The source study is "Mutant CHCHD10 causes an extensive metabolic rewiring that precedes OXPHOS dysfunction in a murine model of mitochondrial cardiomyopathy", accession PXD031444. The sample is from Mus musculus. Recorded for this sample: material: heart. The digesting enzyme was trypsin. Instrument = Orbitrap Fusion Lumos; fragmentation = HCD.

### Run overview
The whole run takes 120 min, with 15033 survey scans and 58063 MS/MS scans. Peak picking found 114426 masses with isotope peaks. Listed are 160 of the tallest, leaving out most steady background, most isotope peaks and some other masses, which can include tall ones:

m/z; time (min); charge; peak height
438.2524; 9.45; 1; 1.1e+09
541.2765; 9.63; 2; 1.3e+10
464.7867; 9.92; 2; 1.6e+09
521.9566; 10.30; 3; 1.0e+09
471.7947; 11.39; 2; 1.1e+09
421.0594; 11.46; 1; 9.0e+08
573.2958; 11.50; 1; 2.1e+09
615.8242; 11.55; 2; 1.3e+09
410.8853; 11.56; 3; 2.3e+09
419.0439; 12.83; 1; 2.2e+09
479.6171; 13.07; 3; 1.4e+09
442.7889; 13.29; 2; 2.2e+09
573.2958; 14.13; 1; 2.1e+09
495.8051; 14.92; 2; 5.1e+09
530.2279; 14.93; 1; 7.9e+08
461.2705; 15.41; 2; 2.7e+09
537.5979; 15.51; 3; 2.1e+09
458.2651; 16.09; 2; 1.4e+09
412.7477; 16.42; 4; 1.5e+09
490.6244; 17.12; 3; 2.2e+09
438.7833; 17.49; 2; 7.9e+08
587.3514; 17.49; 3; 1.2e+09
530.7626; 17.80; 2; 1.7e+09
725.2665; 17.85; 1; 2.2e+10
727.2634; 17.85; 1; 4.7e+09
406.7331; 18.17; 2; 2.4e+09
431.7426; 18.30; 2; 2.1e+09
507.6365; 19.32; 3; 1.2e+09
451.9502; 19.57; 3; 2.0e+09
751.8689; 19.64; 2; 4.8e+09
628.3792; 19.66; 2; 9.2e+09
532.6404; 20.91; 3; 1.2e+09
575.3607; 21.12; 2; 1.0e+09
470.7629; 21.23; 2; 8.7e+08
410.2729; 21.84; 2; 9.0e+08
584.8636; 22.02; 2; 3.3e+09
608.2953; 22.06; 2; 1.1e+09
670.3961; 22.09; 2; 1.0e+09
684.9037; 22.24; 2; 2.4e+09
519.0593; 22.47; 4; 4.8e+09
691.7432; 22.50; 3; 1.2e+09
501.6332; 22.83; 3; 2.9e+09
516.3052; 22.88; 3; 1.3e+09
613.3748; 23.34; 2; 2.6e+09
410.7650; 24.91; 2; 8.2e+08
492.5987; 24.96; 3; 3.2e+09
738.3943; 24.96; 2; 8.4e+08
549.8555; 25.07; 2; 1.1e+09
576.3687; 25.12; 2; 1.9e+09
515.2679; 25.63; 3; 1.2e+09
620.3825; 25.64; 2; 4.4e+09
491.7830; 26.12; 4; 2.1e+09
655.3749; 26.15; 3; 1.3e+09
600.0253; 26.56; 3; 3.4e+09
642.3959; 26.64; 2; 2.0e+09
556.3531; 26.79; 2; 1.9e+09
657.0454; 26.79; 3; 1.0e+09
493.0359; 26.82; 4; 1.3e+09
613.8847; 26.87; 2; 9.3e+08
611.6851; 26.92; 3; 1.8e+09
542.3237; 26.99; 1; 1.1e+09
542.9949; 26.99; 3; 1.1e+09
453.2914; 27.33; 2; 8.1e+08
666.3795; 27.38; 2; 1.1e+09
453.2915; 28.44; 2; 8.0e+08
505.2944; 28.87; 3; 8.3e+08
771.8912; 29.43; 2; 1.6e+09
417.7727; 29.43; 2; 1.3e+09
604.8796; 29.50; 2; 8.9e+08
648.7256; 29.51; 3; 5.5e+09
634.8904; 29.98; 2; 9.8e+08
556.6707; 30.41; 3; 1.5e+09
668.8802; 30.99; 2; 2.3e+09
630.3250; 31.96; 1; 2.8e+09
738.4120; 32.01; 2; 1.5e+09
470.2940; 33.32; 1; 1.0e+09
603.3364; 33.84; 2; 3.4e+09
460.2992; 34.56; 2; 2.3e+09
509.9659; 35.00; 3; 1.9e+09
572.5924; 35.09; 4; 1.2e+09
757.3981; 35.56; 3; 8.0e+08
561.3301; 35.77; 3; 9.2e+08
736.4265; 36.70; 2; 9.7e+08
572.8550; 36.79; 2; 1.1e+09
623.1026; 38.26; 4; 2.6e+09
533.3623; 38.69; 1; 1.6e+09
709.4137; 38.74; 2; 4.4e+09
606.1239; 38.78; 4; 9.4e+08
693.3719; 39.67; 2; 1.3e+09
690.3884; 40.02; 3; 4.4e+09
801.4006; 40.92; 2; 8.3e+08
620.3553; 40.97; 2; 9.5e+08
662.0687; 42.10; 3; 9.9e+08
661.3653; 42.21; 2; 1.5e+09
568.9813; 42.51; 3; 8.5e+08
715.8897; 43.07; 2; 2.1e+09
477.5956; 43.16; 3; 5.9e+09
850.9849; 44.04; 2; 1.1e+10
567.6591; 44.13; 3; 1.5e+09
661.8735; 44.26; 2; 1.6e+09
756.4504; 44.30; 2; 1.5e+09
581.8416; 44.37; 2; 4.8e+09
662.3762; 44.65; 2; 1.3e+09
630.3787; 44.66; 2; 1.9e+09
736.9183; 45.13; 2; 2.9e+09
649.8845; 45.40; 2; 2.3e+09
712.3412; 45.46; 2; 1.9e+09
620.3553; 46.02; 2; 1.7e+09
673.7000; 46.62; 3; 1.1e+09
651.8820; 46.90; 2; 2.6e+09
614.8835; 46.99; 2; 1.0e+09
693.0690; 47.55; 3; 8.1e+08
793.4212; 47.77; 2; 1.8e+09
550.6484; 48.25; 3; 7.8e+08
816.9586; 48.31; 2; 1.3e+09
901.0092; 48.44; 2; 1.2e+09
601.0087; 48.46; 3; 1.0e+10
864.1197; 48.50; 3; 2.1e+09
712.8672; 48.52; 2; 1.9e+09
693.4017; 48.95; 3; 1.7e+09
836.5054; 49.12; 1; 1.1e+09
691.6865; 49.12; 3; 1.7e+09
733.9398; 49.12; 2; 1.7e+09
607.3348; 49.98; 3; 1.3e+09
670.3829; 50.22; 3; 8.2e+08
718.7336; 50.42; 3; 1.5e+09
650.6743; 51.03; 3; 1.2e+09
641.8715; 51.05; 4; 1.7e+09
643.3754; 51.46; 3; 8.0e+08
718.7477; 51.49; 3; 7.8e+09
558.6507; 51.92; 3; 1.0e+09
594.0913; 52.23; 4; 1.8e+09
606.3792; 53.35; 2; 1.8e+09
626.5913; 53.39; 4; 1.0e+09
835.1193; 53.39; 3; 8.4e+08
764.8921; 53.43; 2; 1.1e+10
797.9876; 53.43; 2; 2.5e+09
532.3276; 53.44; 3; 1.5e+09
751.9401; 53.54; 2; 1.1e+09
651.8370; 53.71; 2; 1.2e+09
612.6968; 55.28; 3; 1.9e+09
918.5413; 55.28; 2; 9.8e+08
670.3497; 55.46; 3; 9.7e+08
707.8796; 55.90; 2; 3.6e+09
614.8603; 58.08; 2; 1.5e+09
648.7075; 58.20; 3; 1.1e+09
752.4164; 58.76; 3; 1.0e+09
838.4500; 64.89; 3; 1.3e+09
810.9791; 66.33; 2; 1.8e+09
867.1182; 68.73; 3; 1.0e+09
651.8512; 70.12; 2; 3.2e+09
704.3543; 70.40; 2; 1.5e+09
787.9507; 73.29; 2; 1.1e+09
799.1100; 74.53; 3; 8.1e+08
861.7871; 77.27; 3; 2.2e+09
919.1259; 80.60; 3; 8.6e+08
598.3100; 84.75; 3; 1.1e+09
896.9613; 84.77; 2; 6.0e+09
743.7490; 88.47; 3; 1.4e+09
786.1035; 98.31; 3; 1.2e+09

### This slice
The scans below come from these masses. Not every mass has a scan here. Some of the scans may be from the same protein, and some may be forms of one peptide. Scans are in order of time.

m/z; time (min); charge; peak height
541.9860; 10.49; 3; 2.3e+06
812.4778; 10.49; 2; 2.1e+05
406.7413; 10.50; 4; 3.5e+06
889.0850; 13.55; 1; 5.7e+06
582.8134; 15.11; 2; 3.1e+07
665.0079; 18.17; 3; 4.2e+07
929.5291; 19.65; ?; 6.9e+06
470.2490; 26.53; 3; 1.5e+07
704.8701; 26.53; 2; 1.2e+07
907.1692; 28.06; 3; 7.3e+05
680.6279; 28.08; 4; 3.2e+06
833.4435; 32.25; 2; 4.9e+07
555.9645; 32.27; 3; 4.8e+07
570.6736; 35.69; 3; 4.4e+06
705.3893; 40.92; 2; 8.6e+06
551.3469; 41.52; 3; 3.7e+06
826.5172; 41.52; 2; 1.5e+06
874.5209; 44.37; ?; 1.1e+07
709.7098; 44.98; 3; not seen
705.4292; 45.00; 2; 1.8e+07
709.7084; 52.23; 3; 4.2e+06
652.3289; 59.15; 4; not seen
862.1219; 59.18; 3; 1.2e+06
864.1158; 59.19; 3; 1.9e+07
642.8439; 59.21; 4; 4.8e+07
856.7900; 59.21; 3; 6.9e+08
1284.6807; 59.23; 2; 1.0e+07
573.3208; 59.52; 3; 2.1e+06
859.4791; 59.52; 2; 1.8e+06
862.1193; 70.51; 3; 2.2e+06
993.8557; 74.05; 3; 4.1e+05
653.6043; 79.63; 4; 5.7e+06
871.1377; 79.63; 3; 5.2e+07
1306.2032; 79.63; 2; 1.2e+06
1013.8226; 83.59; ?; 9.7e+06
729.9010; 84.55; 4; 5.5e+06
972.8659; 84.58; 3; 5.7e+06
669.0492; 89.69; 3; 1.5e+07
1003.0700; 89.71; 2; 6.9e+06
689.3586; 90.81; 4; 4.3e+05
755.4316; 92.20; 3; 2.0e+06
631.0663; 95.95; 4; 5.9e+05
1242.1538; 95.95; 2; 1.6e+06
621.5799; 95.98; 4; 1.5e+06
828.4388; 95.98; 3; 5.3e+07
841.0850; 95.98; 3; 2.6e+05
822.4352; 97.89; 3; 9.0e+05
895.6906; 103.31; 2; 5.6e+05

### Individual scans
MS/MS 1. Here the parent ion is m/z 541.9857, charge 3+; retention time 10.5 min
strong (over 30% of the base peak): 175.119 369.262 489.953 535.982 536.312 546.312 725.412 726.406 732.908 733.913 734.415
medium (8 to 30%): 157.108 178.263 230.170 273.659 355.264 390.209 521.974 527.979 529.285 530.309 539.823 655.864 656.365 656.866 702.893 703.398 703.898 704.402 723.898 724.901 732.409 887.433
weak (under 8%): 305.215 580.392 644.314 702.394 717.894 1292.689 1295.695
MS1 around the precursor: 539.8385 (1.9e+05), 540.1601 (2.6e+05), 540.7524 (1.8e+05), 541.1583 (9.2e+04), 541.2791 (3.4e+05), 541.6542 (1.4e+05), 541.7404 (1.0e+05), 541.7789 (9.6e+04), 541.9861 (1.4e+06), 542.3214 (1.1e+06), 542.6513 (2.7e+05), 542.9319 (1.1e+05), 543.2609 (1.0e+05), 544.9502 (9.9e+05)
Peptide candidates: {"(tmtpro)-K(tmtpro)PEDTNRR": 0.90}
From: Scaffold protein ILK (Ilk, O55222)
Assigned peaks: y1+ at 175.12, precursor-NH3+++ at 536.31, b7++ at 725.41, precursor-H2O+++ at 535.98, b1++ at 369.26, y4+ at 546.31, b4++ at 539.82, y4++ at 273.66, y7+ at 887.43, y4-NH3+ at 529.29, y1-H2O+ at 157.11, tag ion at 305.22, y5-NH3+ at 644.31

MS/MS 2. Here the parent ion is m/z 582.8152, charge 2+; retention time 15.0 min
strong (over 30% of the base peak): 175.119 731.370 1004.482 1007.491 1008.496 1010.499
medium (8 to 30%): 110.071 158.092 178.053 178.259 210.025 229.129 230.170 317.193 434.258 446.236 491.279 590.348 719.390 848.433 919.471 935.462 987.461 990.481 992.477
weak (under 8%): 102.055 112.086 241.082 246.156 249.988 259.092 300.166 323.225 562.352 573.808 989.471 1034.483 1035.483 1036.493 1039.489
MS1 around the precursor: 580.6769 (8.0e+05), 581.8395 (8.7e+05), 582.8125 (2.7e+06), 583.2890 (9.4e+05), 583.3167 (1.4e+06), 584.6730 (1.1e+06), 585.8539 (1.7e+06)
Peptide candidates: {"(tmtpro)-EGVEEAAR": 0.99}
From: Mitochondrial import inner membrane translocase subunit TIM44 (Timm44, O35857)
Assigned peaks: y1+ at 175.12, y7+ at 731.37, b5+ at 848.43, y3+ at 317.19, b4+ at 719.39, y4+ at 446.24, b6+ at 919.47, b3+ at 590.35, y1-NH3+ at 158.09, b1+ at 434.26, b2+ at 491.28, y2-NH3+ at 229.13, precursor-H2O++ at 573.81, imm. E at 102.06, imm. R-NH3 at 112.09, y2+ at 246.16, y3-NH3+ at 300.17, a3+ at 562.35

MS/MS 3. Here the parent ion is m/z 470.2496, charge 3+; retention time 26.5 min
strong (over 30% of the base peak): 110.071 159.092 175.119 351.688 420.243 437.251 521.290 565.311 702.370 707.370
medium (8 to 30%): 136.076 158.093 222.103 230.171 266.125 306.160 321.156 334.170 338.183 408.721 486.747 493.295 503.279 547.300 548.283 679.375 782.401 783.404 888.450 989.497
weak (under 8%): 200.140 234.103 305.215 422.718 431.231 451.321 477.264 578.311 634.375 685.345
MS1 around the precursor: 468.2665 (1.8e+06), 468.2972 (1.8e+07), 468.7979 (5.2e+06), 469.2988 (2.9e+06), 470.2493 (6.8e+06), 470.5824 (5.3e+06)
Peptide candidates: {"(tmtpro)-DTWHQVYR": 0.99}
From: Dynamin-like GTPase OPA1, mitochondrial (Opa1, P58281)
Assigned peaks: y4+ at 565.31, imm. H at 110.07, y5+ at 702.37, b2+ at 521.29, imm. W at 159.09, b1+ at 420.24, y3+ at 437.25, y1+ at 175.12, y5++ at 351.69, b3+ at 707.37, a3+ at 679.38, y2-NH3+ at 321.16, y4-NH3+ at 548.28, y2+ at 338.18, y4-H2O+ at 547.30, imm. Y at 136.08, int(HQ) at 266.13, a2+ at 493.30, b5++ at 486.75, y6+ at 888.45, b2-H2O+ at 503.28, y7+ at 989.50, y1-NH3+ at 158.09, b4++ at 422.72, y5-NH3+ at 685.35, tag ion at 305.22

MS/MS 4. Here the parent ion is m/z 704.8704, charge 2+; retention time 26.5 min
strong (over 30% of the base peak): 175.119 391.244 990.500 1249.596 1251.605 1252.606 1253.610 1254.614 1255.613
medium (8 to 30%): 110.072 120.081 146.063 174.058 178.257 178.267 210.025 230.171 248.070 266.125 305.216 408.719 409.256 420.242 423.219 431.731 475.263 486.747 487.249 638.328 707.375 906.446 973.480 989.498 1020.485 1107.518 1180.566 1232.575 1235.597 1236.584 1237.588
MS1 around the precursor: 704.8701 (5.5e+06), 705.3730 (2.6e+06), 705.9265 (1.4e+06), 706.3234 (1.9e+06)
Same neutral mass as scan 3, at another charge and at about the same time. The peaks in common include that scan's b1+, b3+, b5++, y1+ and y7+.
Peptide candidates: {"(tmtpro)-DTWHQVYR": 0.90}
From: Dynamin-like GTPase OPA1, mitochondrial (Opa1, P58281)
Assigned peaks: y1+ at 175.12, y7+ at 989.50, b1+ at 420.24, imm. H at 110.07, b5++ at 486.75, b3+ at 707.38, tag ion at 305.22

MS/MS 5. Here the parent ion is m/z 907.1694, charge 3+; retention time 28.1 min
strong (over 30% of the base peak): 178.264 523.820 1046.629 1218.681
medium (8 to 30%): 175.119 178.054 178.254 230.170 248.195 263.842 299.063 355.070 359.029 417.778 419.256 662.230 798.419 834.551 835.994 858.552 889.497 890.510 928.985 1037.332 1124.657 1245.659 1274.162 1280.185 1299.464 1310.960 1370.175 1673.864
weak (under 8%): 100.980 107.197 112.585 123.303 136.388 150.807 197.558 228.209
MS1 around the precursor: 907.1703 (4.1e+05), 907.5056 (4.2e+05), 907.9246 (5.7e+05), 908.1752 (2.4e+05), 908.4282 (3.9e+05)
Peptide candidates: {"(tmtpro)-NSK(tmtpro)GEVYDGDPDK(tmtpro)VQR": 0.90}
From: Mitochondrial import inner membrane translocase subunit TIM44 (Timm44, O35857)
Assigned peaks: y6+ at 1046.63, y6++ at 523.82, y8+ at 1218.68, y4+ at 834.55, b10+ at 1673.86, b1+ at 419.26, y4++ at 417.78, b5+ at 1124.66, y11++ at 798.42, y1+ at 175.12

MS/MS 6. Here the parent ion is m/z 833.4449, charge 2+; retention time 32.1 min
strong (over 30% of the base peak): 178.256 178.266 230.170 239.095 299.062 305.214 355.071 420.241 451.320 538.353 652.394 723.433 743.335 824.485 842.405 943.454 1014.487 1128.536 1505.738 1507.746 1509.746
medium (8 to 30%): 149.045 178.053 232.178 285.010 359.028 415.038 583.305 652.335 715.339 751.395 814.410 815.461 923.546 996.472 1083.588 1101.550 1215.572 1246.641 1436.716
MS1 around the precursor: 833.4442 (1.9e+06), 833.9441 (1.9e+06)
Peptide candidates: {"(tmtpro)-DYC(cam)VTANSK(tmtpro)": 0.99}
From: L-lactate dehydrogenase A chain (Ldha, P06151)
Assigned peaks: b1+ at 420.24, b3+ at 743.34, b4+ at 842.41, b5+ at 943.45, y2+ at 538.35, y5+ at 824.49, y1+ at 451.32, b7+ at 1128.54, y3+ at 652.39, tag ion at 305.21, y4+ at 723.43, b6+ at 1014.49, y8+ at 1246.64, b2+ at 583.31, y6+ at 923.55, a4+ at 814.41, a3+ at 715.34, y7+ at 1083.59, b8+ at 1215.57, b6-H2O+ at 996.47

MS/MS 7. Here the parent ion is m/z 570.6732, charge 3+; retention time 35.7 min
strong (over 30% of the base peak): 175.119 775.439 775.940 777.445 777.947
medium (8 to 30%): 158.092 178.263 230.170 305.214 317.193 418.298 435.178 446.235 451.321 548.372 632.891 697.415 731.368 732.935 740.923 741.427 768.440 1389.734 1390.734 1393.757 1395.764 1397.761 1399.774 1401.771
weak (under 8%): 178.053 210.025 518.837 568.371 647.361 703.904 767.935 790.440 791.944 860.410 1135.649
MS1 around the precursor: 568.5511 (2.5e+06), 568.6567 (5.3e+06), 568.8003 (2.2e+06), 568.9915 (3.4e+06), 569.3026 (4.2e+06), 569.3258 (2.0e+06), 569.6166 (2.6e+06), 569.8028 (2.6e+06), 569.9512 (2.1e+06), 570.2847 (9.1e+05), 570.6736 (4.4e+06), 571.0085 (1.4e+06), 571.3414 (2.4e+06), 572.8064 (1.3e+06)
Relative to scan 2, the neutral mass is about 545.38 Da heavier. The peaks in common include that scan's y1+, y3+, y4+ and y7+.
Peptide candidates: {"(tmtpro)-IK(tmtpro)EGVEEAAR": 0.99}
From: Mitochondrial import inner membrane translocase subunit TIM44 (Timm44, O35857)
Assigned peaks: y1+ at 175.12, y3+ at 317.19, b7++ at 697.42, y7+ at 731.37, b1+ at 418.30, b6++ at 632.89, tag ion at 305.21, y4+ at 446.24, y1-NH3+ at 158.09, b8++ at 732.94, b5++ at 568.37, y8+ at 860.41, b4++ at 518.84

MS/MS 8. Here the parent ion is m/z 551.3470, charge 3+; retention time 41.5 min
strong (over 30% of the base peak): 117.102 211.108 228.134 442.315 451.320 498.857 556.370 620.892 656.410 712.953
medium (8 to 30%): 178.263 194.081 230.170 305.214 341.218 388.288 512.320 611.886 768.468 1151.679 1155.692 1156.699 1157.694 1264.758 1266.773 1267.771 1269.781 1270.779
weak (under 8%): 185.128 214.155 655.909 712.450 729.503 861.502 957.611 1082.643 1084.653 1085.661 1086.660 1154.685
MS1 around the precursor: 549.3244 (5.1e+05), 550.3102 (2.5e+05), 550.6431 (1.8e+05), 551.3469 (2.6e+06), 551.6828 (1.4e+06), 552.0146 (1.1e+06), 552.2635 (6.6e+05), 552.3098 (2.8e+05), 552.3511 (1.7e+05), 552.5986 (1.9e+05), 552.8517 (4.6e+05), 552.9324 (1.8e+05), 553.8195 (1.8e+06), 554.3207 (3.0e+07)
Peptide candidates: {"VQLAEDLK(tmtpro)K(tmtpro)": 0.99}
From: Dynamin-like GTPase OPA1, mitochondrial (Opa1, P58281)
Assigned peaks: b2+ at 228.13, y6++ at 656.41, y7++ at 712.95, y5++ at 620.89, y3++ at 498.86, y1+ at 451.32, y4++ at 556.37, b2-NH3+ at 211.11, y2++ at 442.32, b3+ at 341.22, tag ion at 305.21, y8-NH3++ at 768.47, y5-H2O++ at 611.89, int(LA) at 185.13

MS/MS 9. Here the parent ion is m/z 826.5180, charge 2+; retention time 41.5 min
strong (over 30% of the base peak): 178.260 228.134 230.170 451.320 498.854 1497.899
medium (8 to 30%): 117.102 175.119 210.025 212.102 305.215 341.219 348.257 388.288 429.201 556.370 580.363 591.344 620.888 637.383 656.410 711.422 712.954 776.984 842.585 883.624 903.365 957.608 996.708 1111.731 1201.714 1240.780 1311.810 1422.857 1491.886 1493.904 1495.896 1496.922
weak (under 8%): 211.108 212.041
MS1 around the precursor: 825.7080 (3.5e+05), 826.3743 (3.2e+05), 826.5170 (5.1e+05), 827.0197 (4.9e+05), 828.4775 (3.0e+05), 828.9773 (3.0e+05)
Same neutral mass as scan 8, at another charge and at about the same time. Recurring here: scan 8's b2+, b3+, y1+, y4++, y5++, y6++ and y7++.
Peptide candidates: {"VQLAEDLK(tmtpro)K(tmtpro)": 0.99}
From: Dynamin-like GTPase OPA1, mitochondrial (Opa1, P58281)
Assigned peaks: b2+ at 228.13, y1+ at 451.32, tag ion at 305.22, y7++ at 712.95, y6++ at 656.41, b8+ at 1201.71, b3+ at 341.22, y4++ at 556.37, y6+ at 1311.81, y5+ at 1240.78, y2+ at 883.62, y5++ at 620.89, y8++ at 776.98, y4+ at 1111.73, int(LAED) at 429.20, y3+ at 996.71, b2-NH3+ at 211.11

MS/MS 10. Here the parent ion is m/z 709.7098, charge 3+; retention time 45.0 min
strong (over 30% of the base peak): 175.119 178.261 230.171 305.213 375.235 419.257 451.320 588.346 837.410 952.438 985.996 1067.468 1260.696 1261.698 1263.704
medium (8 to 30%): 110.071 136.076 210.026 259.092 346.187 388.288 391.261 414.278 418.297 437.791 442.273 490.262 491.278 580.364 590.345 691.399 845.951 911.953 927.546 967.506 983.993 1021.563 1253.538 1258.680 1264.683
Peptide candidates: {"(tmtpro)-HK(tmtpro)WN(deam)DFAEDSLR": 0.99}
From: Dynamin-like GTPase OPA1, mitochondrial (Opa1, P58281)
Assigned peaks: y8+ at 952.44, y3+ at 375.24, y7+ at 837.41, y9+ at 1067.47, y1+ at 175.12, b4++ at 588.35, tag ion at 305.21, y10+ at 1253.54, b1+ at 442.27, y4+ at 490.26, b2++ at 437.79, imm. H at 110.07, a1+ at 414.28, b10-NH3++ at 911.95

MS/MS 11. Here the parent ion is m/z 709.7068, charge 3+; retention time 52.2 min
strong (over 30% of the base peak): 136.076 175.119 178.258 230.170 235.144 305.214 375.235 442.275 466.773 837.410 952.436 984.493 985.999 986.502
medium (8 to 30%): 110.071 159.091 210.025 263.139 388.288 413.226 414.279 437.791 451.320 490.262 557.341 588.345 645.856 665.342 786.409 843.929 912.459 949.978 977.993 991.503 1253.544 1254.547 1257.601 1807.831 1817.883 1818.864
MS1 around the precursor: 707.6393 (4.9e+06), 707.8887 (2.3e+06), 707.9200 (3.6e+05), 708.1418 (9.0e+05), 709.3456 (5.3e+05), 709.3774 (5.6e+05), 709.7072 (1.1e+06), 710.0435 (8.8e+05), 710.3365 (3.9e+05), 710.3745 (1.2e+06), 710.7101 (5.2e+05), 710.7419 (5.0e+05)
The same precursor as scan 10, but 7 min later. Recurring here: that scan's b2++, b4++, y1+, y3+, y4+, y7+, y8+ and y10+.
Peptide candidates: {"(tmtpro)-HK(tmtpro)WN(deam)DFAEDSLR": 0.99}
From: Dynamin-like GTPase OPA1, mitochondrial (Opa1, P58281)
Assigned peaks: y3+ at 375.24, y7+ at 837.41, y1+ at 175.12, y8+ at 952.44, tag ion at 305.21, b1+ at 442.28, b5++ at 645.86, y10+ iso1 at 1254.55, imm. W at 159.09, y4+ at 490.26, imm. H at 110.07, y10+ at 1253.54, a1+ at 414.28, b2++ at 437.79, b4++ at 588.35

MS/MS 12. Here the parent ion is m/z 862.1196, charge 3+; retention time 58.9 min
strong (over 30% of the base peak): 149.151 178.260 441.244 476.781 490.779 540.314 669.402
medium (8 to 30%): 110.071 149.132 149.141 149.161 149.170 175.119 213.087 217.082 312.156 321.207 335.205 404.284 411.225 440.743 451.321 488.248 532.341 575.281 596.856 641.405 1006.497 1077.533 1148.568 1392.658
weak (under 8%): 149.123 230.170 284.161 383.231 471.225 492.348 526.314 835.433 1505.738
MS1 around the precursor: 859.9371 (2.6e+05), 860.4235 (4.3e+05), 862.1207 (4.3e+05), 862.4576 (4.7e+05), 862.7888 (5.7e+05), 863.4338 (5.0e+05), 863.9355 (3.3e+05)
Peptide candidates: not identified

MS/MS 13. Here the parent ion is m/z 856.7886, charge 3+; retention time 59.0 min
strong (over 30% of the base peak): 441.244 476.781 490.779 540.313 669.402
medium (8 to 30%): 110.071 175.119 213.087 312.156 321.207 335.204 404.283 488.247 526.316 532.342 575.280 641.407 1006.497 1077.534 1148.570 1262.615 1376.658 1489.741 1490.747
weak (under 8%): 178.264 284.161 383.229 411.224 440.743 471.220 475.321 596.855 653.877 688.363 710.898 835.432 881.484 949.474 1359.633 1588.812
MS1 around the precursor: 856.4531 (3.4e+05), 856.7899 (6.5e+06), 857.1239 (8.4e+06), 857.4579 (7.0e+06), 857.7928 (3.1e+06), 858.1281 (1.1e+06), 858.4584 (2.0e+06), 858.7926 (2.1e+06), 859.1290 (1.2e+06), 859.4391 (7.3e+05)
Peptide candidates: {"(tmtpro)-VAGHPDVVINNAAGNFISPSER": 0.99}
From: 2,4-dienoyl-CoA reductase [(3E)-enoyl-CoA-producing], mitochondrial (Decr1, Q9CQ62)
Assigned peaks: b6++ at 441.24, b7++ at 490.78, b4+ at 669.40, b8++ at 540.31, b3+ at 532.34, y10+ at 1077.53, b4++ at 335.20, a4+ at 641.41, int(PDV) at 312.16, int(PD) at 213.09, y9+ at 1006.50, y13+ at 1376.66, y4+ at 488.25, y5+ at 575.28, imm. H at 110.07, y14+ iso1 at 1490.75, y11+ at 1148.57, y14+ at 1489.74, y12+ at 1262.62, y1+ at 175.12, b1+ at 404.28, y4-NH3+ at 471.22, y6+ at 688.36, b10++ at 653.88, b9++ at 596.86, y7+ at 835.43, int(PDVV) at 411.22, b2+ at 475.32, b11++ at 710.90, b6+ at 881.48, y8+ at 949.47, y13-NH3+ at 1359.63, y15+ at 1588.81

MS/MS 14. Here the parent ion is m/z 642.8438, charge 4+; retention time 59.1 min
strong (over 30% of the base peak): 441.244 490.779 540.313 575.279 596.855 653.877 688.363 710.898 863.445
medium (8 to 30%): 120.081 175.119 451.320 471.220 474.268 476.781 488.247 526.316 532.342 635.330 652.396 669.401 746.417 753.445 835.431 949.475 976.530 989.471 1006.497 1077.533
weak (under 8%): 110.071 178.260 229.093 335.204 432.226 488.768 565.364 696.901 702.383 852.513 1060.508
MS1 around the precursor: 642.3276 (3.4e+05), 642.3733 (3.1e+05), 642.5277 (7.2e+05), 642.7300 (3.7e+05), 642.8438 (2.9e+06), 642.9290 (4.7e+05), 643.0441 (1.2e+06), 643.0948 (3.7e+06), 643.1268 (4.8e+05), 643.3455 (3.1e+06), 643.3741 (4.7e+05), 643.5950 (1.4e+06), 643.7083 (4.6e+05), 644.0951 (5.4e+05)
The same neutral mass as scan 13, at another charge and at about the same time. The peaks in common include scan 13's y1+, y4+, y5+, y6+, y7+, y8+, y9+ and y10+.
Peptide candidates: {"(tmtpro)-VAGHPDVVINNAAGNFISPSER": 0.99}
From: 2,4-dienoyl-CoA reductase [(3E)-enoyl-CoA-producing], mitochondrial (Decr1, Q9CQ62)
Assigned peaks: b8++ at 540.31, y5+ at 575.28, b10++ at 653.88, b7++ at 490.78, y6+ at 688.36, b9++ at 596.86, b6++ at 441.24, b11++ at 710.90, y9+ at 1006.50, b4+ at 669.40, imm. F at 120.08, y4+ at 488.25, y7+ at 835.43, b12++ at 746.42, y10+ at 1077.53, y1+ at 175.12, y4-NH3+ at 471.22, b3+ at 532.34, y9-NH3+ at 989.47, y8+ at 949.48, imm. H at 110.07, b11-NH3++ at 702.38, int(GNFI) at 432.23, y10-NH3+ at 1060.51, b4++ at 335.20, int(NN) at 229.09
Likely interfering peptide: (tmtpro)-SGGELDIVVTSNK(tmtpro), charge 3, m/z 643.04; its peaks: y1+ at 451.32, y2+ at 565.36, b4+ at 635.33, y3+ at 652.40, y4+ at 753.45, y5+ at 852.51, b6+ at 863.45, b7+ at 976.53

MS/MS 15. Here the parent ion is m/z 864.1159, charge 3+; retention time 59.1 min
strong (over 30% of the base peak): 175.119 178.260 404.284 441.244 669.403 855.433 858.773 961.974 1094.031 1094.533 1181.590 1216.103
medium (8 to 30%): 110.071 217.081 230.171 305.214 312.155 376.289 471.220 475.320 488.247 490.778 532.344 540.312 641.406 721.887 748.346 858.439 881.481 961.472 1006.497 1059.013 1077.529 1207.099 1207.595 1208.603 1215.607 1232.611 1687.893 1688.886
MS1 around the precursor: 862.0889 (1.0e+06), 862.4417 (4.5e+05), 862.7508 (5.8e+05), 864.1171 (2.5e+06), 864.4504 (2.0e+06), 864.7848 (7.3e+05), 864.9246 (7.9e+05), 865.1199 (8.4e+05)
Peptide candidates: not identified

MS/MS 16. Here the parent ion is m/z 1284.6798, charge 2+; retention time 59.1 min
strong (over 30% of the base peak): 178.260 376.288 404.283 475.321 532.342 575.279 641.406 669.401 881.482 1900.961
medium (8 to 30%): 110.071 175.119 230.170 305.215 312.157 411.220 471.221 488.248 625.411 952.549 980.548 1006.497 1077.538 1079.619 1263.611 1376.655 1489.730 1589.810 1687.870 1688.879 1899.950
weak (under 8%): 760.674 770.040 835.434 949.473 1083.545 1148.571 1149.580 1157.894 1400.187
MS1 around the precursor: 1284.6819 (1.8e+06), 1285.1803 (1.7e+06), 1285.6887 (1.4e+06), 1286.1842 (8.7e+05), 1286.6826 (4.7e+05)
The same neutral mass as scan 14, at another charge and at about the same time. Recurring here: that scan's b4+, y1+, y4+, y5+, y7+, y8+, y9+ and y10+.
Peptide candidates: {"(tmtpro)-VAGHPDVVINNAAGNFISPSER": 0.99}
From: 2,4-dienoyl-CoA reductase [(3E)-enoyl-CoA-producing], mitochondrial (Decr1, Q9CQ62)
Assigned peaks: a4+ at 641.41, b1+ at 404.28, b4+ at 669.40, b3+ at 532.34, b2+ at 475.32, a1+ at 376.29, y5+ at 575.28, b6+ at 881.48, y4+ at 488.25, y1+ at 175.12, tag ion at 305.22, y14+ at 1489.73, y16+ iso1 at 1688.88, b7+ at 980.55, y13+ at 1376.66, y4-NH3+ at 471.22, y16+ at 1687.87, y9+ at 1006.50, imm. H at 110.07, b8+ at 1079.62, y10+ at 1077.54, y18+ at 1899.95, int(PDV) at 312.16, a7+ at 952.55, y11+ iso1 at 1149.58, y8+ at 949.47, y11+ at 1148.57, y7+ at 835.43

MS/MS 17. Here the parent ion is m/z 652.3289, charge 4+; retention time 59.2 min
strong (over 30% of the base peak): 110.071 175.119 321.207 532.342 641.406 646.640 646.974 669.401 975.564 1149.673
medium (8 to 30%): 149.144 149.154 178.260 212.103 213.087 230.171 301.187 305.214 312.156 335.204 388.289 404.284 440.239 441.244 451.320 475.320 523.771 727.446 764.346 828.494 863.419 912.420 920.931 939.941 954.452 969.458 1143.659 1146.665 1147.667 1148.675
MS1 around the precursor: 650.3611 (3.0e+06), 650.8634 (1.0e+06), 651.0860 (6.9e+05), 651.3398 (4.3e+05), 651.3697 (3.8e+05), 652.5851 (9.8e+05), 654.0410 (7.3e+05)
Peptide candidates: {"(tmtpro)-VAGHPDVVINNAAGNFISPSER and a calcium ion in place of two protons (+37.947 Da), position not fixed by the fragments": 0.40}
From: 2,4-dienoyl-CoA reductase [(3E)-enoyl-CoA-producing], mitochondrial (Decr1, Q9CQ62), if the peptide is right
Assigned peaks: b3+ at 532.34, imm. H at 110.07, y1+ at 175.12, b4+ at 669.40, a4+ at 641.41, y18++ at 969.46, b6++ at 441.24, int(PD) at 213.09, b1+ at 404.28, b4++ at 335.20, b2+ at 475.32, tag ion at 305.21, y17++ at 920.93, int(PDV) at 312.16, y14++ at 764.35, y17-NH3++ at 912.42, y16++ at 863.42

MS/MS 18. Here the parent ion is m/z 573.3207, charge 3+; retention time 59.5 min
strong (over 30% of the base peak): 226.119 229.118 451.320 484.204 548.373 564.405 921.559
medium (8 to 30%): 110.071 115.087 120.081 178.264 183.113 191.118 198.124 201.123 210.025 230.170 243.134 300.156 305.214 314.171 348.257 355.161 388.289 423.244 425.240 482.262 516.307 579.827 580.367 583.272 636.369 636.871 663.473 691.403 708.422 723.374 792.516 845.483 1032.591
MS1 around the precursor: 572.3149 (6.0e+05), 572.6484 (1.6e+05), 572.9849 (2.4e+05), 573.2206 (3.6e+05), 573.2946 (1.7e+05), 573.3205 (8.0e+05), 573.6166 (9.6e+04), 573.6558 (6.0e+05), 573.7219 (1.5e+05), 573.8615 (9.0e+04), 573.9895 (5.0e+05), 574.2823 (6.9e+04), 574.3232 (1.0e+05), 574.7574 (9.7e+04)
Peptide candidates: {"LDAFIEALHQEK(tmtpro)": 0.99}
From: Dynamin-like GTPase OPA1, mitochondrial (Opa1, P58281)
Assigned peaks: y1+ at 451.32, b2+ at 229.12, y3+ at 708.42, y4++ at 423.24, a2+ at 201.12, y2+ at 580.37, y4+ at 845.48, b3+ at 300.16, imm. F at 120.08, imm. H at 110.07, y8++ iso1 at 636.87, y8++ at 636.37, tag ion at 305.21, int(IEA) at 314.17, y7++ at 579.83

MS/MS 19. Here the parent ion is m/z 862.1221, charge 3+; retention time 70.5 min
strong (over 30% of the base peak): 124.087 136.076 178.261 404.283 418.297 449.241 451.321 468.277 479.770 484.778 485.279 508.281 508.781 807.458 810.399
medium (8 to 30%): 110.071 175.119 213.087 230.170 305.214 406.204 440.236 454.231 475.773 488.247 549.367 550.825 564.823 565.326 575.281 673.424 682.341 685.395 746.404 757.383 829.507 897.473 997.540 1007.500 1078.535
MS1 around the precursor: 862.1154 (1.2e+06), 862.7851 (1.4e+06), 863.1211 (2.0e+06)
Peptide candidates: {"(tmtpro)-VAGH(ox)PDVVINNAAGNFISPSER": 0.35}
From: 2,4-dienoyl-CoA reductase [(3E)-enoyl-CoA-producing], mitochondrial (Decr1, Q9CQ62), if the peptide is right
Assigned peaks: b6++ at 449.24, b1+ at 404.28, y1+ at 175.12, y5+ at 575.28, imm. H at 110.07, b6-H2O++ at 440.24, tag ion at 305.21, b4+ at 685.40, b6+ at 897.47, y4+ at 488.25

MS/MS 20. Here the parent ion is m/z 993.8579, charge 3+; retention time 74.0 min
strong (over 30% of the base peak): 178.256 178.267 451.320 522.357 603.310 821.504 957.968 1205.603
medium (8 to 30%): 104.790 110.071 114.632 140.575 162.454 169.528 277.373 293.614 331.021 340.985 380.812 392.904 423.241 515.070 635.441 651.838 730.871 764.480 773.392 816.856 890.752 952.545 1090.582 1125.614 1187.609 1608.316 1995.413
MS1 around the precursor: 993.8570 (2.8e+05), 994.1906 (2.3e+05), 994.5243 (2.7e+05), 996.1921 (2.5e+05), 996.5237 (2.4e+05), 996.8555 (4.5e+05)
Peptide candidates: {"(tmtpro)-VREATNDDPWGPSGQLMGEIAK(tmtpro)": 0.99}
From: Clathrin interactor 1 (Clint1, Q99KN9)
Assigned peaks: b8+ at 1205.60, b8++ at 603.31, y2+ at 522.36, y5+ at 821.50, y1+ at 451.32, b15++ at 957.97, y3+ at 635.44, b7+ at 1090.58, b11++ at 773.39, y6+ at 952.55, b9++ at 651.84, y4+ at 764.48

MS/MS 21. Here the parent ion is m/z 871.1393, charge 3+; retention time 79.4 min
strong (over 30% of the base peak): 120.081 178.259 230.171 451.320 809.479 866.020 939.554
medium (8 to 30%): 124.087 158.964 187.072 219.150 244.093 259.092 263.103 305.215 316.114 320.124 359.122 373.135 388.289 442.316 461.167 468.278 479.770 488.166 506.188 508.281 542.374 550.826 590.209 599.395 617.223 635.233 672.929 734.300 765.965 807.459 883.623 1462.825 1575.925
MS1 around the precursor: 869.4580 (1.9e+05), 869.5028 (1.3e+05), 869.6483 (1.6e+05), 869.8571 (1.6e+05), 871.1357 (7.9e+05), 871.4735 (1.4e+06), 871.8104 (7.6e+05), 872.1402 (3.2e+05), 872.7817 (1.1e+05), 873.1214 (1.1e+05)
Peptide candidates: {"FDGGEEVFLSGEFNSLK(tmtpro)K(tmtpro)": 0.99}
From: 2,4-dienoyl-CoA reductase [(3E)-enoyl-CoA-producing], mitochondrial (Decr1, Q9CQ62)
Assigned peaks: y9++ at 809.48, y1+ at 451.32, y11++ at 939.55, imm. F at 120.08, y10++ at 866.02, y6++ at 672.93, y8++ at 765.97, tag ion at 305.22, int(GGEE) at 373.14, y5++ at 599.40, int(GE) at 187.07, y2+ at 883.62, int(DGGE) at 359.12, int(GEE) at 316.11, b2+ at 263.10, y4++ at 542.37, b6+ at 635.23, int(GGE) at 244.09, y2++ at 442.32, int(EE) at 259.09, b6-H2O+ at 617.22, b3+ at 320.12, b5+ at 506.19, b7+ at 734.30

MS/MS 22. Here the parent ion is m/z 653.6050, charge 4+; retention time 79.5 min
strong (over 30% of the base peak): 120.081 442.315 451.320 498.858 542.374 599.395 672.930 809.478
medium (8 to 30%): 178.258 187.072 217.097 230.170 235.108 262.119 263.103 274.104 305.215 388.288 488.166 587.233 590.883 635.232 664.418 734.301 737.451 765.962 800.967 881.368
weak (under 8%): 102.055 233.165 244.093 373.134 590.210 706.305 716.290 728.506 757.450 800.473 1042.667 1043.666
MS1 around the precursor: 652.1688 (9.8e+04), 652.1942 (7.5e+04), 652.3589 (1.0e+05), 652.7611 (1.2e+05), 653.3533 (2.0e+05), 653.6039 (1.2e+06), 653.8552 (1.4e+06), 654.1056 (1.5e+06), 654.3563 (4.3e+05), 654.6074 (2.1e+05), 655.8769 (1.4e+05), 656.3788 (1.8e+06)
The same neutral mass as scan 21, at another charge and at about the same time. Shared peaks include that scan's b7+, y1+, y2++, y4++, y5++, y6++, y8++ and y9++.
Peptide candidates: {"FDGGEEVFLSGEFNSLK(tmtpro)K(tmtpro)": 0.99}
From: 2,4-dienoyl-CoA reductase [(3E)-enoyl-CoA-producing], mitochondrial (Decr1, Q9CQ62)
Assigned peaks: imm. F at 120.08, y2++ at 442.32, y5++ at 599.40, y1+ at 451.32, y4++ at 542.37, y3++ at 498.86, y9++ at 809.48, y6++ at 672.93, y8++ at 765.96, b7+ at 734.30, y5-NH3++ at 590.88, y9-NH3++ at 800.97, int(SGE) at 274.10, y6-NH3++ at 664.42, tag ion at 305.22, b8+ at 881.37, b6+ at 635.23, int(GE) at 187.07, b2+ at 263.10, a2+ at 235.11, int(FN) at 262.12, y7++ at 737.45, int(GGEE) at 373.13, y8-NH3++ at 757.45, imm. E at 102.06, b7-H2O+ at 716.29, a7+ at 706.31, y9-H2O++ at 800.47, int(GGE) at 244.09

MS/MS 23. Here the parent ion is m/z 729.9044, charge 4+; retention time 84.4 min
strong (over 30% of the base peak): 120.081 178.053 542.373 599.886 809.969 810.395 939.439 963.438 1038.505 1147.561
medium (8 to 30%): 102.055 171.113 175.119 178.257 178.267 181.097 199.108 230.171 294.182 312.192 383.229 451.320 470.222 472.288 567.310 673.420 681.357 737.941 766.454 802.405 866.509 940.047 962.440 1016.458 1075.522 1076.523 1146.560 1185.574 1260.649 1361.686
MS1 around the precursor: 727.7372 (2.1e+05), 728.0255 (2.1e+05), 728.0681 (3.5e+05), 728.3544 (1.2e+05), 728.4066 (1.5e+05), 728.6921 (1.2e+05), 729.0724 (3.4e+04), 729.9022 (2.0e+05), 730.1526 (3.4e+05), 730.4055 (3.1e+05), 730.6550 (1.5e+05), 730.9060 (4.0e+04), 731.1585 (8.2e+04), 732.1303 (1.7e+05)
Peptide candidates: {"(tmtpro)-FDGGEEVFLSGEFN(deam)SLK(tmtpro)K(tmtpro)": 0.98}
From: 2,4-dienoyl-CoA reductase [(3E)-enoyl-CoA-producing], mitochondrial (Decr1, Q9CQ62)
Assigned peaks: b6+ at 939.44, b7+ at 1038.51, imm. F at 120.08, y5++ at 599.89, y9++ at 809.97, b5+ at 810.40, y4++ at 542.37, y6++ at 673.42, y8++ at 766.45, y1+ at 451.32, b4+ at 681.36, b2+ at 567.31, y7++ at 737.94, b8+ at 1185.57, y10++ at 866.51, imm. E at 102.06, y11++ at 940.05

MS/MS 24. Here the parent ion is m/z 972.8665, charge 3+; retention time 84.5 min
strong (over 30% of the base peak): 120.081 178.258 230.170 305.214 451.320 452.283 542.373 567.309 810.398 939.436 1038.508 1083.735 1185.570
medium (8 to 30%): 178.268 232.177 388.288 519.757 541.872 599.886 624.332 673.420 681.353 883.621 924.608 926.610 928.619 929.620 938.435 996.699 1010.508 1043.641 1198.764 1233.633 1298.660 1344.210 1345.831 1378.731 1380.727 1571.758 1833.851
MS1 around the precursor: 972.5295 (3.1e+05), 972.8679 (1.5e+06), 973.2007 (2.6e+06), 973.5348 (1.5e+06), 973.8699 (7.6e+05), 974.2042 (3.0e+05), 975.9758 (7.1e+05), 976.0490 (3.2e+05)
The same neutral mass as scan 23, at another charge and at about the same time. Recurring here: that scan's b5+, b6+, b7+, b8+, y1+, y4++, y5++ and y6++.
Peptide candidates: {"(tmtpro)-FDGGEEVFLSGEFN(deam)SLK(tmtpro)K(tmtpro)": 0.99}
From: 2,4-dienoyl-CoA reductase [(3E)-enoyl-CoA-producing], mitochondrial (Decr1, Q9CQ62)
Assigned peaks: b6+ at 939.44, b7+ at 1038.51, y4++ at 542.37, b8+ at 1185.57, y1+ at 451.32, b2+ at 567.31, b5+ at 810.40, b1+ at 452.28, y4+ at 1083.74, imm. F at 120.08, tag ion at 305.21, y5+ at 1198.76, b9+ at 1298.66, y6++ at 673.42, y5++ at 599.89, b3+ at 624.33, b12+ at 1571.76, y6+ at 1345.83, b14+ at 1833.85, y2+ at 883.62, b4+ at 681.35, b17++ at 1233.63, y3+ at 996.70, a7+ at 1010.51

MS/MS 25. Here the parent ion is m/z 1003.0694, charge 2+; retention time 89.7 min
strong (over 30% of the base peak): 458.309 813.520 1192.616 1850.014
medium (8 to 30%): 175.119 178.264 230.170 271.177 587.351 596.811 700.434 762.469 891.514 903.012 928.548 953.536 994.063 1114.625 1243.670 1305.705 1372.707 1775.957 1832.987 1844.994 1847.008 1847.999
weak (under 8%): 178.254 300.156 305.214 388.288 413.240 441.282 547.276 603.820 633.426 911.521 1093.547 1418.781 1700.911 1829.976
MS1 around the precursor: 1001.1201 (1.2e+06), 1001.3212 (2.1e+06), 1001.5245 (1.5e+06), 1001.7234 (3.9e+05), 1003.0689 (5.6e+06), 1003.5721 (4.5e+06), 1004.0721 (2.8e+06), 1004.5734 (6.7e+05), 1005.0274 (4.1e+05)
Peptide candidates: {"VTK(tmtpro)EEWDIIEGLIR": 0.99}
From: 2,4-dienoyl-CoA reductase [(3E)-enoyl-CoA-producing], mitochondrial (Decr1, Q9CQ62)
Assigned peaks: y7+ at 813.52, y4+ at 458.31, b7+ at 1192.62, y1+ at 175.12, y9+ at 1114.63, y13++ at 953.54, y10+ at 1243.67, b7++ at 596.81, y8+ at 928.55, y12++ at 903.01, b4+ at 762.47, b5+ at 891.51, y6+ at 700.43, y11+ at 1372.71, precursor-H2O++ at 994.06, y5+ at 587.35, b8+ at 1305.71, y2-NH3+ at 271.18, tag ion at 305.21, b3+ at 633.43, b12-NH3+ at 1700.91, int(IEG) at 300.16, y4-NH3+ at 441.28, b9+ at 1418.78, y8-NH3+ at 911.52, int(IIEG) at 413.24

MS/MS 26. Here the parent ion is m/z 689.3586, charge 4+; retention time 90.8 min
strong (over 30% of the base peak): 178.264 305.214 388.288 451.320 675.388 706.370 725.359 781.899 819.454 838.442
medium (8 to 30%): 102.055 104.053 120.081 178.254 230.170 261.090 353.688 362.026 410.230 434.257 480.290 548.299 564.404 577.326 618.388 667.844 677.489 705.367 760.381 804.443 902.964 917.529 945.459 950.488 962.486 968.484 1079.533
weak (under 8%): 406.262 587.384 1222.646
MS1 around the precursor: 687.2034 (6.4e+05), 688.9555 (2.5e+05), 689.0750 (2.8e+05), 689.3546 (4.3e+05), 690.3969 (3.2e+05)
Peptide candidates: {"(tmtpro)-TGNELMEILDEMDQSHRK(tmtpro)": 0.99}
From: Zinc finger TRAF-type-containing protein 1 (Zftraf1, P0DW87)
Assigned peaks: b4+ at 706.37, b5+ at 819.45, y10++ at 781.90, y9++ at 725.36, y1+ at 451.32, tag ion at 305.21, y11++ at 838.44, y8++ at 667.84, b7+ at 1079.53, b3+ at 577.33, y13++ at 968.48, y12++ at 902.96, y5++ at 480.29, imm. M at 104.05, int(ME) at 261.09, imm. E at 102.06, b6+ at 950.49, b1+ at 406.26

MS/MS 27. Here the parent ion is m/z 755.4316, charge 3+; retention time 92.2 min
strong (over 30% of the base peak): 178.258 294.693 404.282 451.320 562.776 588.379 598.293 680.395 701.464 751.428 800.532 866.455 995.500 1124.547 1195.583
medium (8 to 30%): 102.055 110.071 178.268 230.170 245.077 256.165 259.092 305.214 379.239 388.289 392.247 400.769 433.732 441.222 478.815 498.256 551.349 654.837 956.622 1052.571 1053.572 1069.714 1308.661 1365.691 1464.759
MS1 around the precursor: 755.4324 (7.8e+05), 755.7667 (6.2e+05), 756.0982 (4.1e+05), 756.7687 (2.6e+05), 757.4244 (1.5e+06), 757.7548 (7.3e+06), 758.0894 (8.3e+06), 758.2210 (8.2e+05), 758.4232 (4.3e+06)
Peptide candidates: {"(tmtpro)-VFEAN(deam)EEALGVVLHK(tmtpro)": 0.99}
From: Mitochondrial import inner membrane translocase subunit TIM44 (Timm44, O35857)
Assigned peaks: y1+ at 451.32, y2+ at 588.38, y2++ at 294.69, b8+ at 1195.58, y3+ at 701.46, b5+ at 866.46, b1+ at 404.28, b7+ at 1124.55, b6+ at 995.50, b3+ at 680.40, y4+ at 800.53, b4+ at 751.43, y6+ at 956.62, b2+ at 551.35, imm. H at 110.07, tag ion at 305.21, imm. E at 102.06, int(N(deam)E) at 245.08, b10+ at 1365.69, int(EE) at 259.09, y7+ at 1069.71, b9+ at 1308.66, y4++ at 400.77, y6++ at 478.82, int(GVV) at 256.17, b11+ at 1464.76

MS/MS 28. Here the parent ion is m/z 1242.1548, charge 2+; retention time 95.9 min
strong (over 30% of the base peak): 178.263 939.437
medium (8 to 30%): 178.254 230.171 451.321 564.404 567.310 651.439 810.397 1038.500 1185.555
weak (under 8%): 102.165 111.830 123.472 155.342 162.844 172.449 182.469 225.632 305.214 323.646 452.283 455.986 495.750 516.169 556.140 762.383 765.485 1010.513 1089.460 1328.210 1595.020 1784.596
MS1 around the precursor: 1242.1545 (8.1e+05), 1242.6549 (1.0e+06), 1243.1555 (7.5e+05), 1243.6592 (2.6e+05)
Relative to scan 24, the neutral mass is about 433.28 Da lighter. Shared peaks include scan 24's b1+, b2+, b5+, b6+, b7+ and y1+. Shifted by that mass: that scan's y5+ to 765.49 (y4+ here).
Peptide candidates: {"(tmtpro)-FDGGEEVFLSGEFNSLK(tmtpro)": 0.99}
From: 2,4-dienoyl-CoA reductase [(3E)-enoyl-CoA-producing], mitochondrial (Decr1, Q9CQ62)
Assigned peaks: b6+ at 939.44, b7+ at 1038.50, y1+ at 451.32, b2+ at 567.31, b5+ at 810.40, y3+ at 651.44, y2+ at 564.40, y4+ at 765.49, tag ion at 305.21, a7+ at 1010.51, b1+ at 452.28

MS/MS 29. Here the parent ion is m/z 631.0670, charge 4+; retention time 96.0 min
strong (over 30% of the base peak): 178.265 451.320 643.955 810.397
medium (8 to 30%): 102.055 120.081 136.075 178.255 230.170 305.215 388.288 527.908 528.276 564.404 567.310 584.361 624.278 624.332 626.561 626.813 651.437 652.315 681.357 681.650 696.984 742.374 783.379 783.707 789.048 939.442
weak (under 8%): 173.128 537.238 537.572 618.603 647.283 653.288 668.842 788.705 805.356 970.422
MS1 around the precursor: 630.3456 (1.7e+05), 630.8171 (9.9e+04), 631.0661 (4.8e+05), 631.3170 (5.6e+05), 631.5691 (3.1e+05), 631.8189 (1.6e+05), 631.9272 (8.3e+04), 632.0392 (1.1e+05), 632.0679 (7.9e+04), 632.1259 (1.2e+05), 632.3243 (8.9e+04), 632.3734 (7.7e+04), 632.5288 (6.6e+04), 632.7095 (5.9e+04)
Relative to scan 28, this peptide measures about 37.94 Da heavier. Shared peaks include that scan's b2+, b5+, b6+, y1+, y2+ and y3+.
Peptide candidates: {"(tmtpro)-FDGGEEVFLSGEFNSLK(tmtpro) plus a calcium ion in place of two protons (+37.947 Da), site not determined": 0.90}
From: 2,4-dienoyl-CoA reductase [(3E)-enoyl-CoA-producing], mitochondrial (Decr1, Q9CQ62)
Assigned peaks: y1+ at 451.32, b5+ at 810.40, y2+ at 564.40, b6+ at 939.44, imm. F at 120.08, b2+ at 567.31, b4+ at 681.36, precursor-H2O++++ at 626.56, y3+ at 651.44, tag ion at 305.22, imm. E at 102.06, precursor-NH3++++ at 626.81, y10++ at 742.37, b3+ at 624.33, y9++ at 668.84

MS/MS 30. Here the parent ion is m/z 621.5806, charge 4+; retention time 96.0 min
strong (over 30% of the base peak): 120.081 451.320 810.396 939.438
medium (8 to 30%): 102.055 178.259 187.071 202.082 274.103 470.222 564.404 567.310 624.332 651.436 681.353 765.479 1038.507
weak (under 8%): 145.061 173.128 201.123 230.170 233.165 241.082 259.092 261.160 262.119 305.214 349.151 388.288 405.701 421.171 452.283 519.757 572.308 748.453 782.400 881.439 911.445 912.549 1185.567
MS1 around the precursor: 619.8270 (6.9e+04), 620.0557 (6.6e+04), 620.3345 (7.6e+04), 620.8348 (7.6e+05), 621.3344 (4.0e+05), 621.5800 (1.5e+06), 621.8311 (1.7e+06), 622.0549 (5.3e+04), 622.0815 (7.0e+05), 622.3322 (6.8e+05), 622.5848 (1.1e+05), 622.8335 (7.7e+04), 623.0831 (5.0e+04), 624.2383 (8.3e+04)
Same neutral mass as scan 28, in a different charge state and at about the same time. Shared peaks include that scan's b2+, b5+, b6+, b7+, y1+, y2+, y3+ and y4+.
Peptide candidates: {"(tmtpro)-FDGGEEVFLSGEFNSLK(tmtpro)": 0.99}
From: 2,4-dienoyl-CoA reductase [(3E)-enoyl-CoA-producing], mitochondrial (Decr1, Q9CQ62)
Assigned peaks: y1+ at 451.32, b6+ at 939.44, imm. F at 120.08, b5+ at 810.40, y2+ at 564.40, b7+ at 1038.51, b4+ at 681.35, y3+ at 651.44, imm. E at 102.06, int(SGE) at 274.10, y4+ at 765.48, b2+ at 567.31, int(GE) at 187.07, b3+ at 624.33, int(NS) at 202.08, b8+ at 1185.57, b1+ at 452.28, int(FN) at 262.12, int(FL-CO) at 233.17, y5+ at 912.55, int(FNS) at 349.15, tag ion at 305.21, int(LS-CO) at 173.13, a6+ at 911.45, int(LS) at 201.12, int(EE-H2O) at 241.08, y4-NH3+ at 748.45, int(FL) at 261.16, int(EE) at 259.09, a5+ at 782.40, int(SGEF) at 421.17, int(SG) at 145.06

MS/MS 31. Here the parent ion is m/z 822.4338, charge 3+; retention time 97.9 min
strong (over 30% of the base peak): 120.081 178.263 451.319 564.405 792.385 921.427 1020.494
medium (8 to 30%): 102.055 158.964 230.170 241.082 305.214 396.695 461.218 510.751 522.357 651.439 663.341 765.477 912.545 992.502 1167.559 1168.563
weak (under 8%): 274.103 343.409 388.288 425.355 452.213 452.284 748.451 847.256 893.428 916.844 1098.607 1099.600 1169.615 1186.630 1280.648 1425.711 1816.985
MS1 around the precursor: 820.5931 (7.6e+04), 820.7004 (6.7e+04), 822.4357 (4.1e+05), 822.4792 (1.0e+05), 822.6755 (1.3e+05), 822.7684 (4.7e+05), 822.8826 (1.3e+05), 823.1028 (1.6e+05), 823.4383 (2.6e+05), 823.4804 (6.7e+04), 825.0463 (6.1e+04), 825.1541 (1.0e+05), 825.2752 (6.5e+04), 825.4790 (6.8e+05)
Relative to scan 30, this peptide measures about 18.01 Da lighter. Recurring here: scan 30's b1+, y1+, y2+, y3+, y4+ and y5+. Shifted by that mass: that scan's b4+ to 663.34, b5+ to 792.39, b6+ to 921.43, b7+ to 1020.49, b8+ to 1167.56.
Peptide candidates: {"(tmtpro)-FD(-h2o)GGEEVFLSGEFNSLK(tmtpro)": 0.85}
From: 2,4-dienoyl-CoA reductase [(3E)-enoyl-CoA-producing], mitochondrial (Decr1, Q9CQ62)
Assigned peaks: b6+ at 921.43, y1+ at 451.32, b7+ at 1020.49, imm. F at 120.08, b5+ at 792.39, y2+ at 564.41, b8+ iso1 at 1168.56, y4+ at 765.48, b8+ at 1167.56, y3+ at 651.44, imm. E at 102.06, b4+ at 663.34, a7+ at 992.50, y5+ at 912.55, tag ion at 305.21, int(SGE) at 274.10, b9+ at 1280.65, b1+ at 452.28, y4-NH3+ at 748.45, y7+ at 1098.61, a6+ at 893.43

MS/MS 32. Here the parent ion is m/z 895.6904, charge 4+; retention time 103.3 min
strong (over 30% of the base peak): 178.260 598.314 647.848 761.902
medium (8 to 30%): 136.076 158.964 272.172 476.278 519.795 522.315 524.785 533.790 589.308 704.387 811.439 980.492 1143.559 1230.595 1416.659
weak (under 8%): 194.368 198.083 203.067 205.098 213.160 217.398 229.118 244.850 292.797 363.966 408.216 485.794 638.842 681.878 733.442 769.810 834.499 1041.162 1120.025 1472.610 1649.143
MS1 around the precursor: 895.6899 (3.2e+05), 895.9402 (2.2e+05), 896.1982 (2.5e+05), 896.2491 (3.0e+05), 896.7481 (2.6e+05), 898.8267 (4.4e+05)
Peptide candidates: {"(tmtpro)-SLIDM(ox)YSEVLDVLSDYDASYNTQDHLPR": 0.90}
From: Dynamin-like GTPase OPA1, mitochondrial (Opa1, P58281)
Assigned peaks: y2+ at 272.17, imm. Y at 136.08, y4+ at 522.32, y10+ at 1230.60, y9+ at 1143.56, y8+ at 980.49, y12+ at 1416.66, b4+ at 733.44

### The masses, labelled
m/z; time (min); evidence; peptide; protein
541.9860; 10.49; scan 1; (tmtpro)-K(tmtpro)PEDTNRR; Ilk
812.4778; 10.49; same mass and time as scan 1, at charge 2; (tmtpro)-K(tmtpro)PEDTNRR; Ilk
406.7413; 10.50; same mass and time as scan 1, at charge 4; (tmtpro)-K(tmtpro)PEDTNRR; Ilk
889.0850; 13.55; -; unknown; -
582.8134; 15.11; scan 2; (tmtpro)-EGVEEAAR; Timm44
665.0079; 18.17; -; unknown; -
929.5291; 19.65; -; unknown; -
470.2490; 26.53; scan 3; (tmtpro)-DTWHQVYR; Opa1
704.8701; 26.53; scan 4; (tmtpro)-DTWHQVYR; Opa1
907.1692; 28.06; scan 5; (tmtpro)-NSK(tmtpro)GEVYDGDPDK(tmtpro)VQR; Timm44
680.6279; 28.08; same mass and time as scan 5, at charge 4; (tmtpro)-NSK(tmtpro)GEVYDGDPDK(tmtpro)VQR; Timm44
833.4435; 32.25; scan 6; (tmtpro)-DYC(cam)VTANSK(tmtpro); Ldha
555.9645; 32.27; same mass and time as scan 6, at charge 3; (tmtpro)-DYC(cam)VTANSK(tmtpro); Ldha
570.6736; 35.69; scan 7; (tmtpro)-IK(tmtpro)EGVEEAAR; Timm44
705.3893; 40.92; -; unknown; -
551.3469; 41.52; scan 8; VQLAEDLK(tmtpro)K(tmtpro); Opa1
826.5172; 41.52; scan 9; VQLAEDLK(tmtpro)K(tmtpro); Opa1
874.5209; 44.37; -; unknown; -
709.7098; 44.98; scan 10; (tmtpro)-HK(tmtpro)WN(deam)DFAEDSLR; Opa1
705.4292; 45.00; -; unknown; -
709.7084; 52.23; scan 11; (tmtpro)-HK(tmtpro)WN(deam)DFAEDSLR; Opa1
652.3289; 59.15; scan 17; (tmtpro)-VAGHPDVVINNAAGNFISPSER with a calcium ion in place of two protons (+37.947 Da); the site is not settled (only a guess); Decr1, if the peptide is right
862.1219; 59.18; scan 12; unknown; -
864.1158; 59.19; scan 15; unknown; -
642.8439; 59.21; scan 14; (tmtpro)-VAGHPDVVINNAAGNFISPSER; Decr1
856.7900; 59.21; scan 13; (tmtpro)-VAGHPDVVINNAAGNFISPSER; Decr1
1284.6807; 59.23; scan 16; (tmtpro)-VAGHPDVVINNAAGNFISPSER; Decr1
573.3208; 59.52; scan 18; LDAFIEALHQEK(tmtpro); Opa1
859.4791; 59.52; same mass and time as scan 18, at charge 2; LDAFIEALHQEK(tmtpro); Opa1
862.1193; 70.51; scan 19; (tmtpro)-VAGH(ox)PDVVINNAAGNFISPSER (only a guess); Decr1, if the peptide is right
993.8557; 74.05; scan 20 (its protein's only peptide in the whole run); (tmtpro)-VREATNDDPWGPSGQLMGEIAK(tmtpro); Clint1 (rests on one peptide)
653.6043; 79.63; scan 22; FDGGEEVFLSGEFNSLK(tmtpro)K(tmtpro); Decr1
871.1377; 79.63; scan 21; FDGGEEVFLSGEFNSLK(tmtpro)K(tmtpro); Decr1
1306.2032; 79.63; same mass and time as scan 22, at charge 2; FDGGEEVFLSGEFNSLK(tmtpro)K(tmtpro); Decr1
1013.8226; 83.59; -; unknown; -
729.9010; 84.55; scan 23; (tmtpro)-FDGGEEVFLSGEFN(deam)SLK(tmtpro)K(tmtpro); Decr1
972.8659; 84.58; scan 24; (tmtpro)-FDGGEEVFLSGEFN(deam)SLK(tmtpro)K(tmtpro); Decr1
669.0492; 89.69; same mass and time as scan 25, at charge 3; VTK(tmtpro)EEWDIIEGLIR; Decr1
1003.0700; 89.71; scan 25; VTK(tmtpro)EEWDIIEGLIR; Decr1
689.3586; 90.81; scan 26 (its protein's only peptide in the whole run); (tmtpro)-TGNELMEILDEMDQSHRK(tmtpro); Zftraf1 (rests on one peptide)
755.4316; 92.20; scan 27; (tmtpro)-VFEAN(deam)EEALGVVLHK(tmtpro); Timm44
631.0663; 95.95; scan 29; (tmtpro)-FDGGEEVFLSGEFNSLK(tmtpro) and a calcium ion in place of two protons (+37.947 Da), position not fixed by the fragments; Decr1
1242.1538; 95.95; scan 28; (tmtpro)-FDGGEEVFLSGEFNSLK(tmtpro); Decr1
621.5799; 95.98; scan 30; (tmtpro)-FDGGEEVFLSGEFNSLK(tmtpro); Decr1
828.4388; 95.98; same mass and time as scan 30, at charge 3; (tmtpro)-FDGGEEVFLSGEFNSLK(tmtpro); Decr1
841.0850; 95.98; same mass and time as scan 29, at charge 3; (tmtpro)-FDGGEEVFLSGEFNSLK(tmtpro) + a calcium ion in place of two protons (+37.947 Da) (site open); Decr1
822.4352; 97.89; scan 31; (tmtpro)-FD(-h2o)GGEEVFLSGEFNSLK(tmtpro); Decr1
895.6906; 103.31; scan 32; (tmtpro)-SLIDM(ox)YSEVLDVLSDYDASYNTQDHLPR; Opa1

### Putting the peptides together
- Scans 2, 5, 7 and 27: 4 peptides of Mitochondrial import inner membrane translocase subunit TIM44 (Timm44, O35857). These scans cover residues 145-154, 223-237 and 403-418 of its 452 residues.
- Scans 3, 4, 8, 9, 10, 11, 18 and 32: 5 peptides of Dynamin-like GTPase OPA1, mitochondrial (Opa1, P58281). These scans cover residues 263-290, 712-723, 835-842, 933-941 and 949-960 of its 960 residues.
- Scans 13, 14, 16, 21, 22, 23, 24, 25, 28, 29, 30 and 31: 4 peptides of 2,4-dienoyl-CoA reductase [(3E)-enoyl-CoA-producing], mitochondrial (Decr1, Q9CQ62). These scans cover residues 134-155 and 299-330 of its 335 residues. Scans 17 and 19 may belong here too.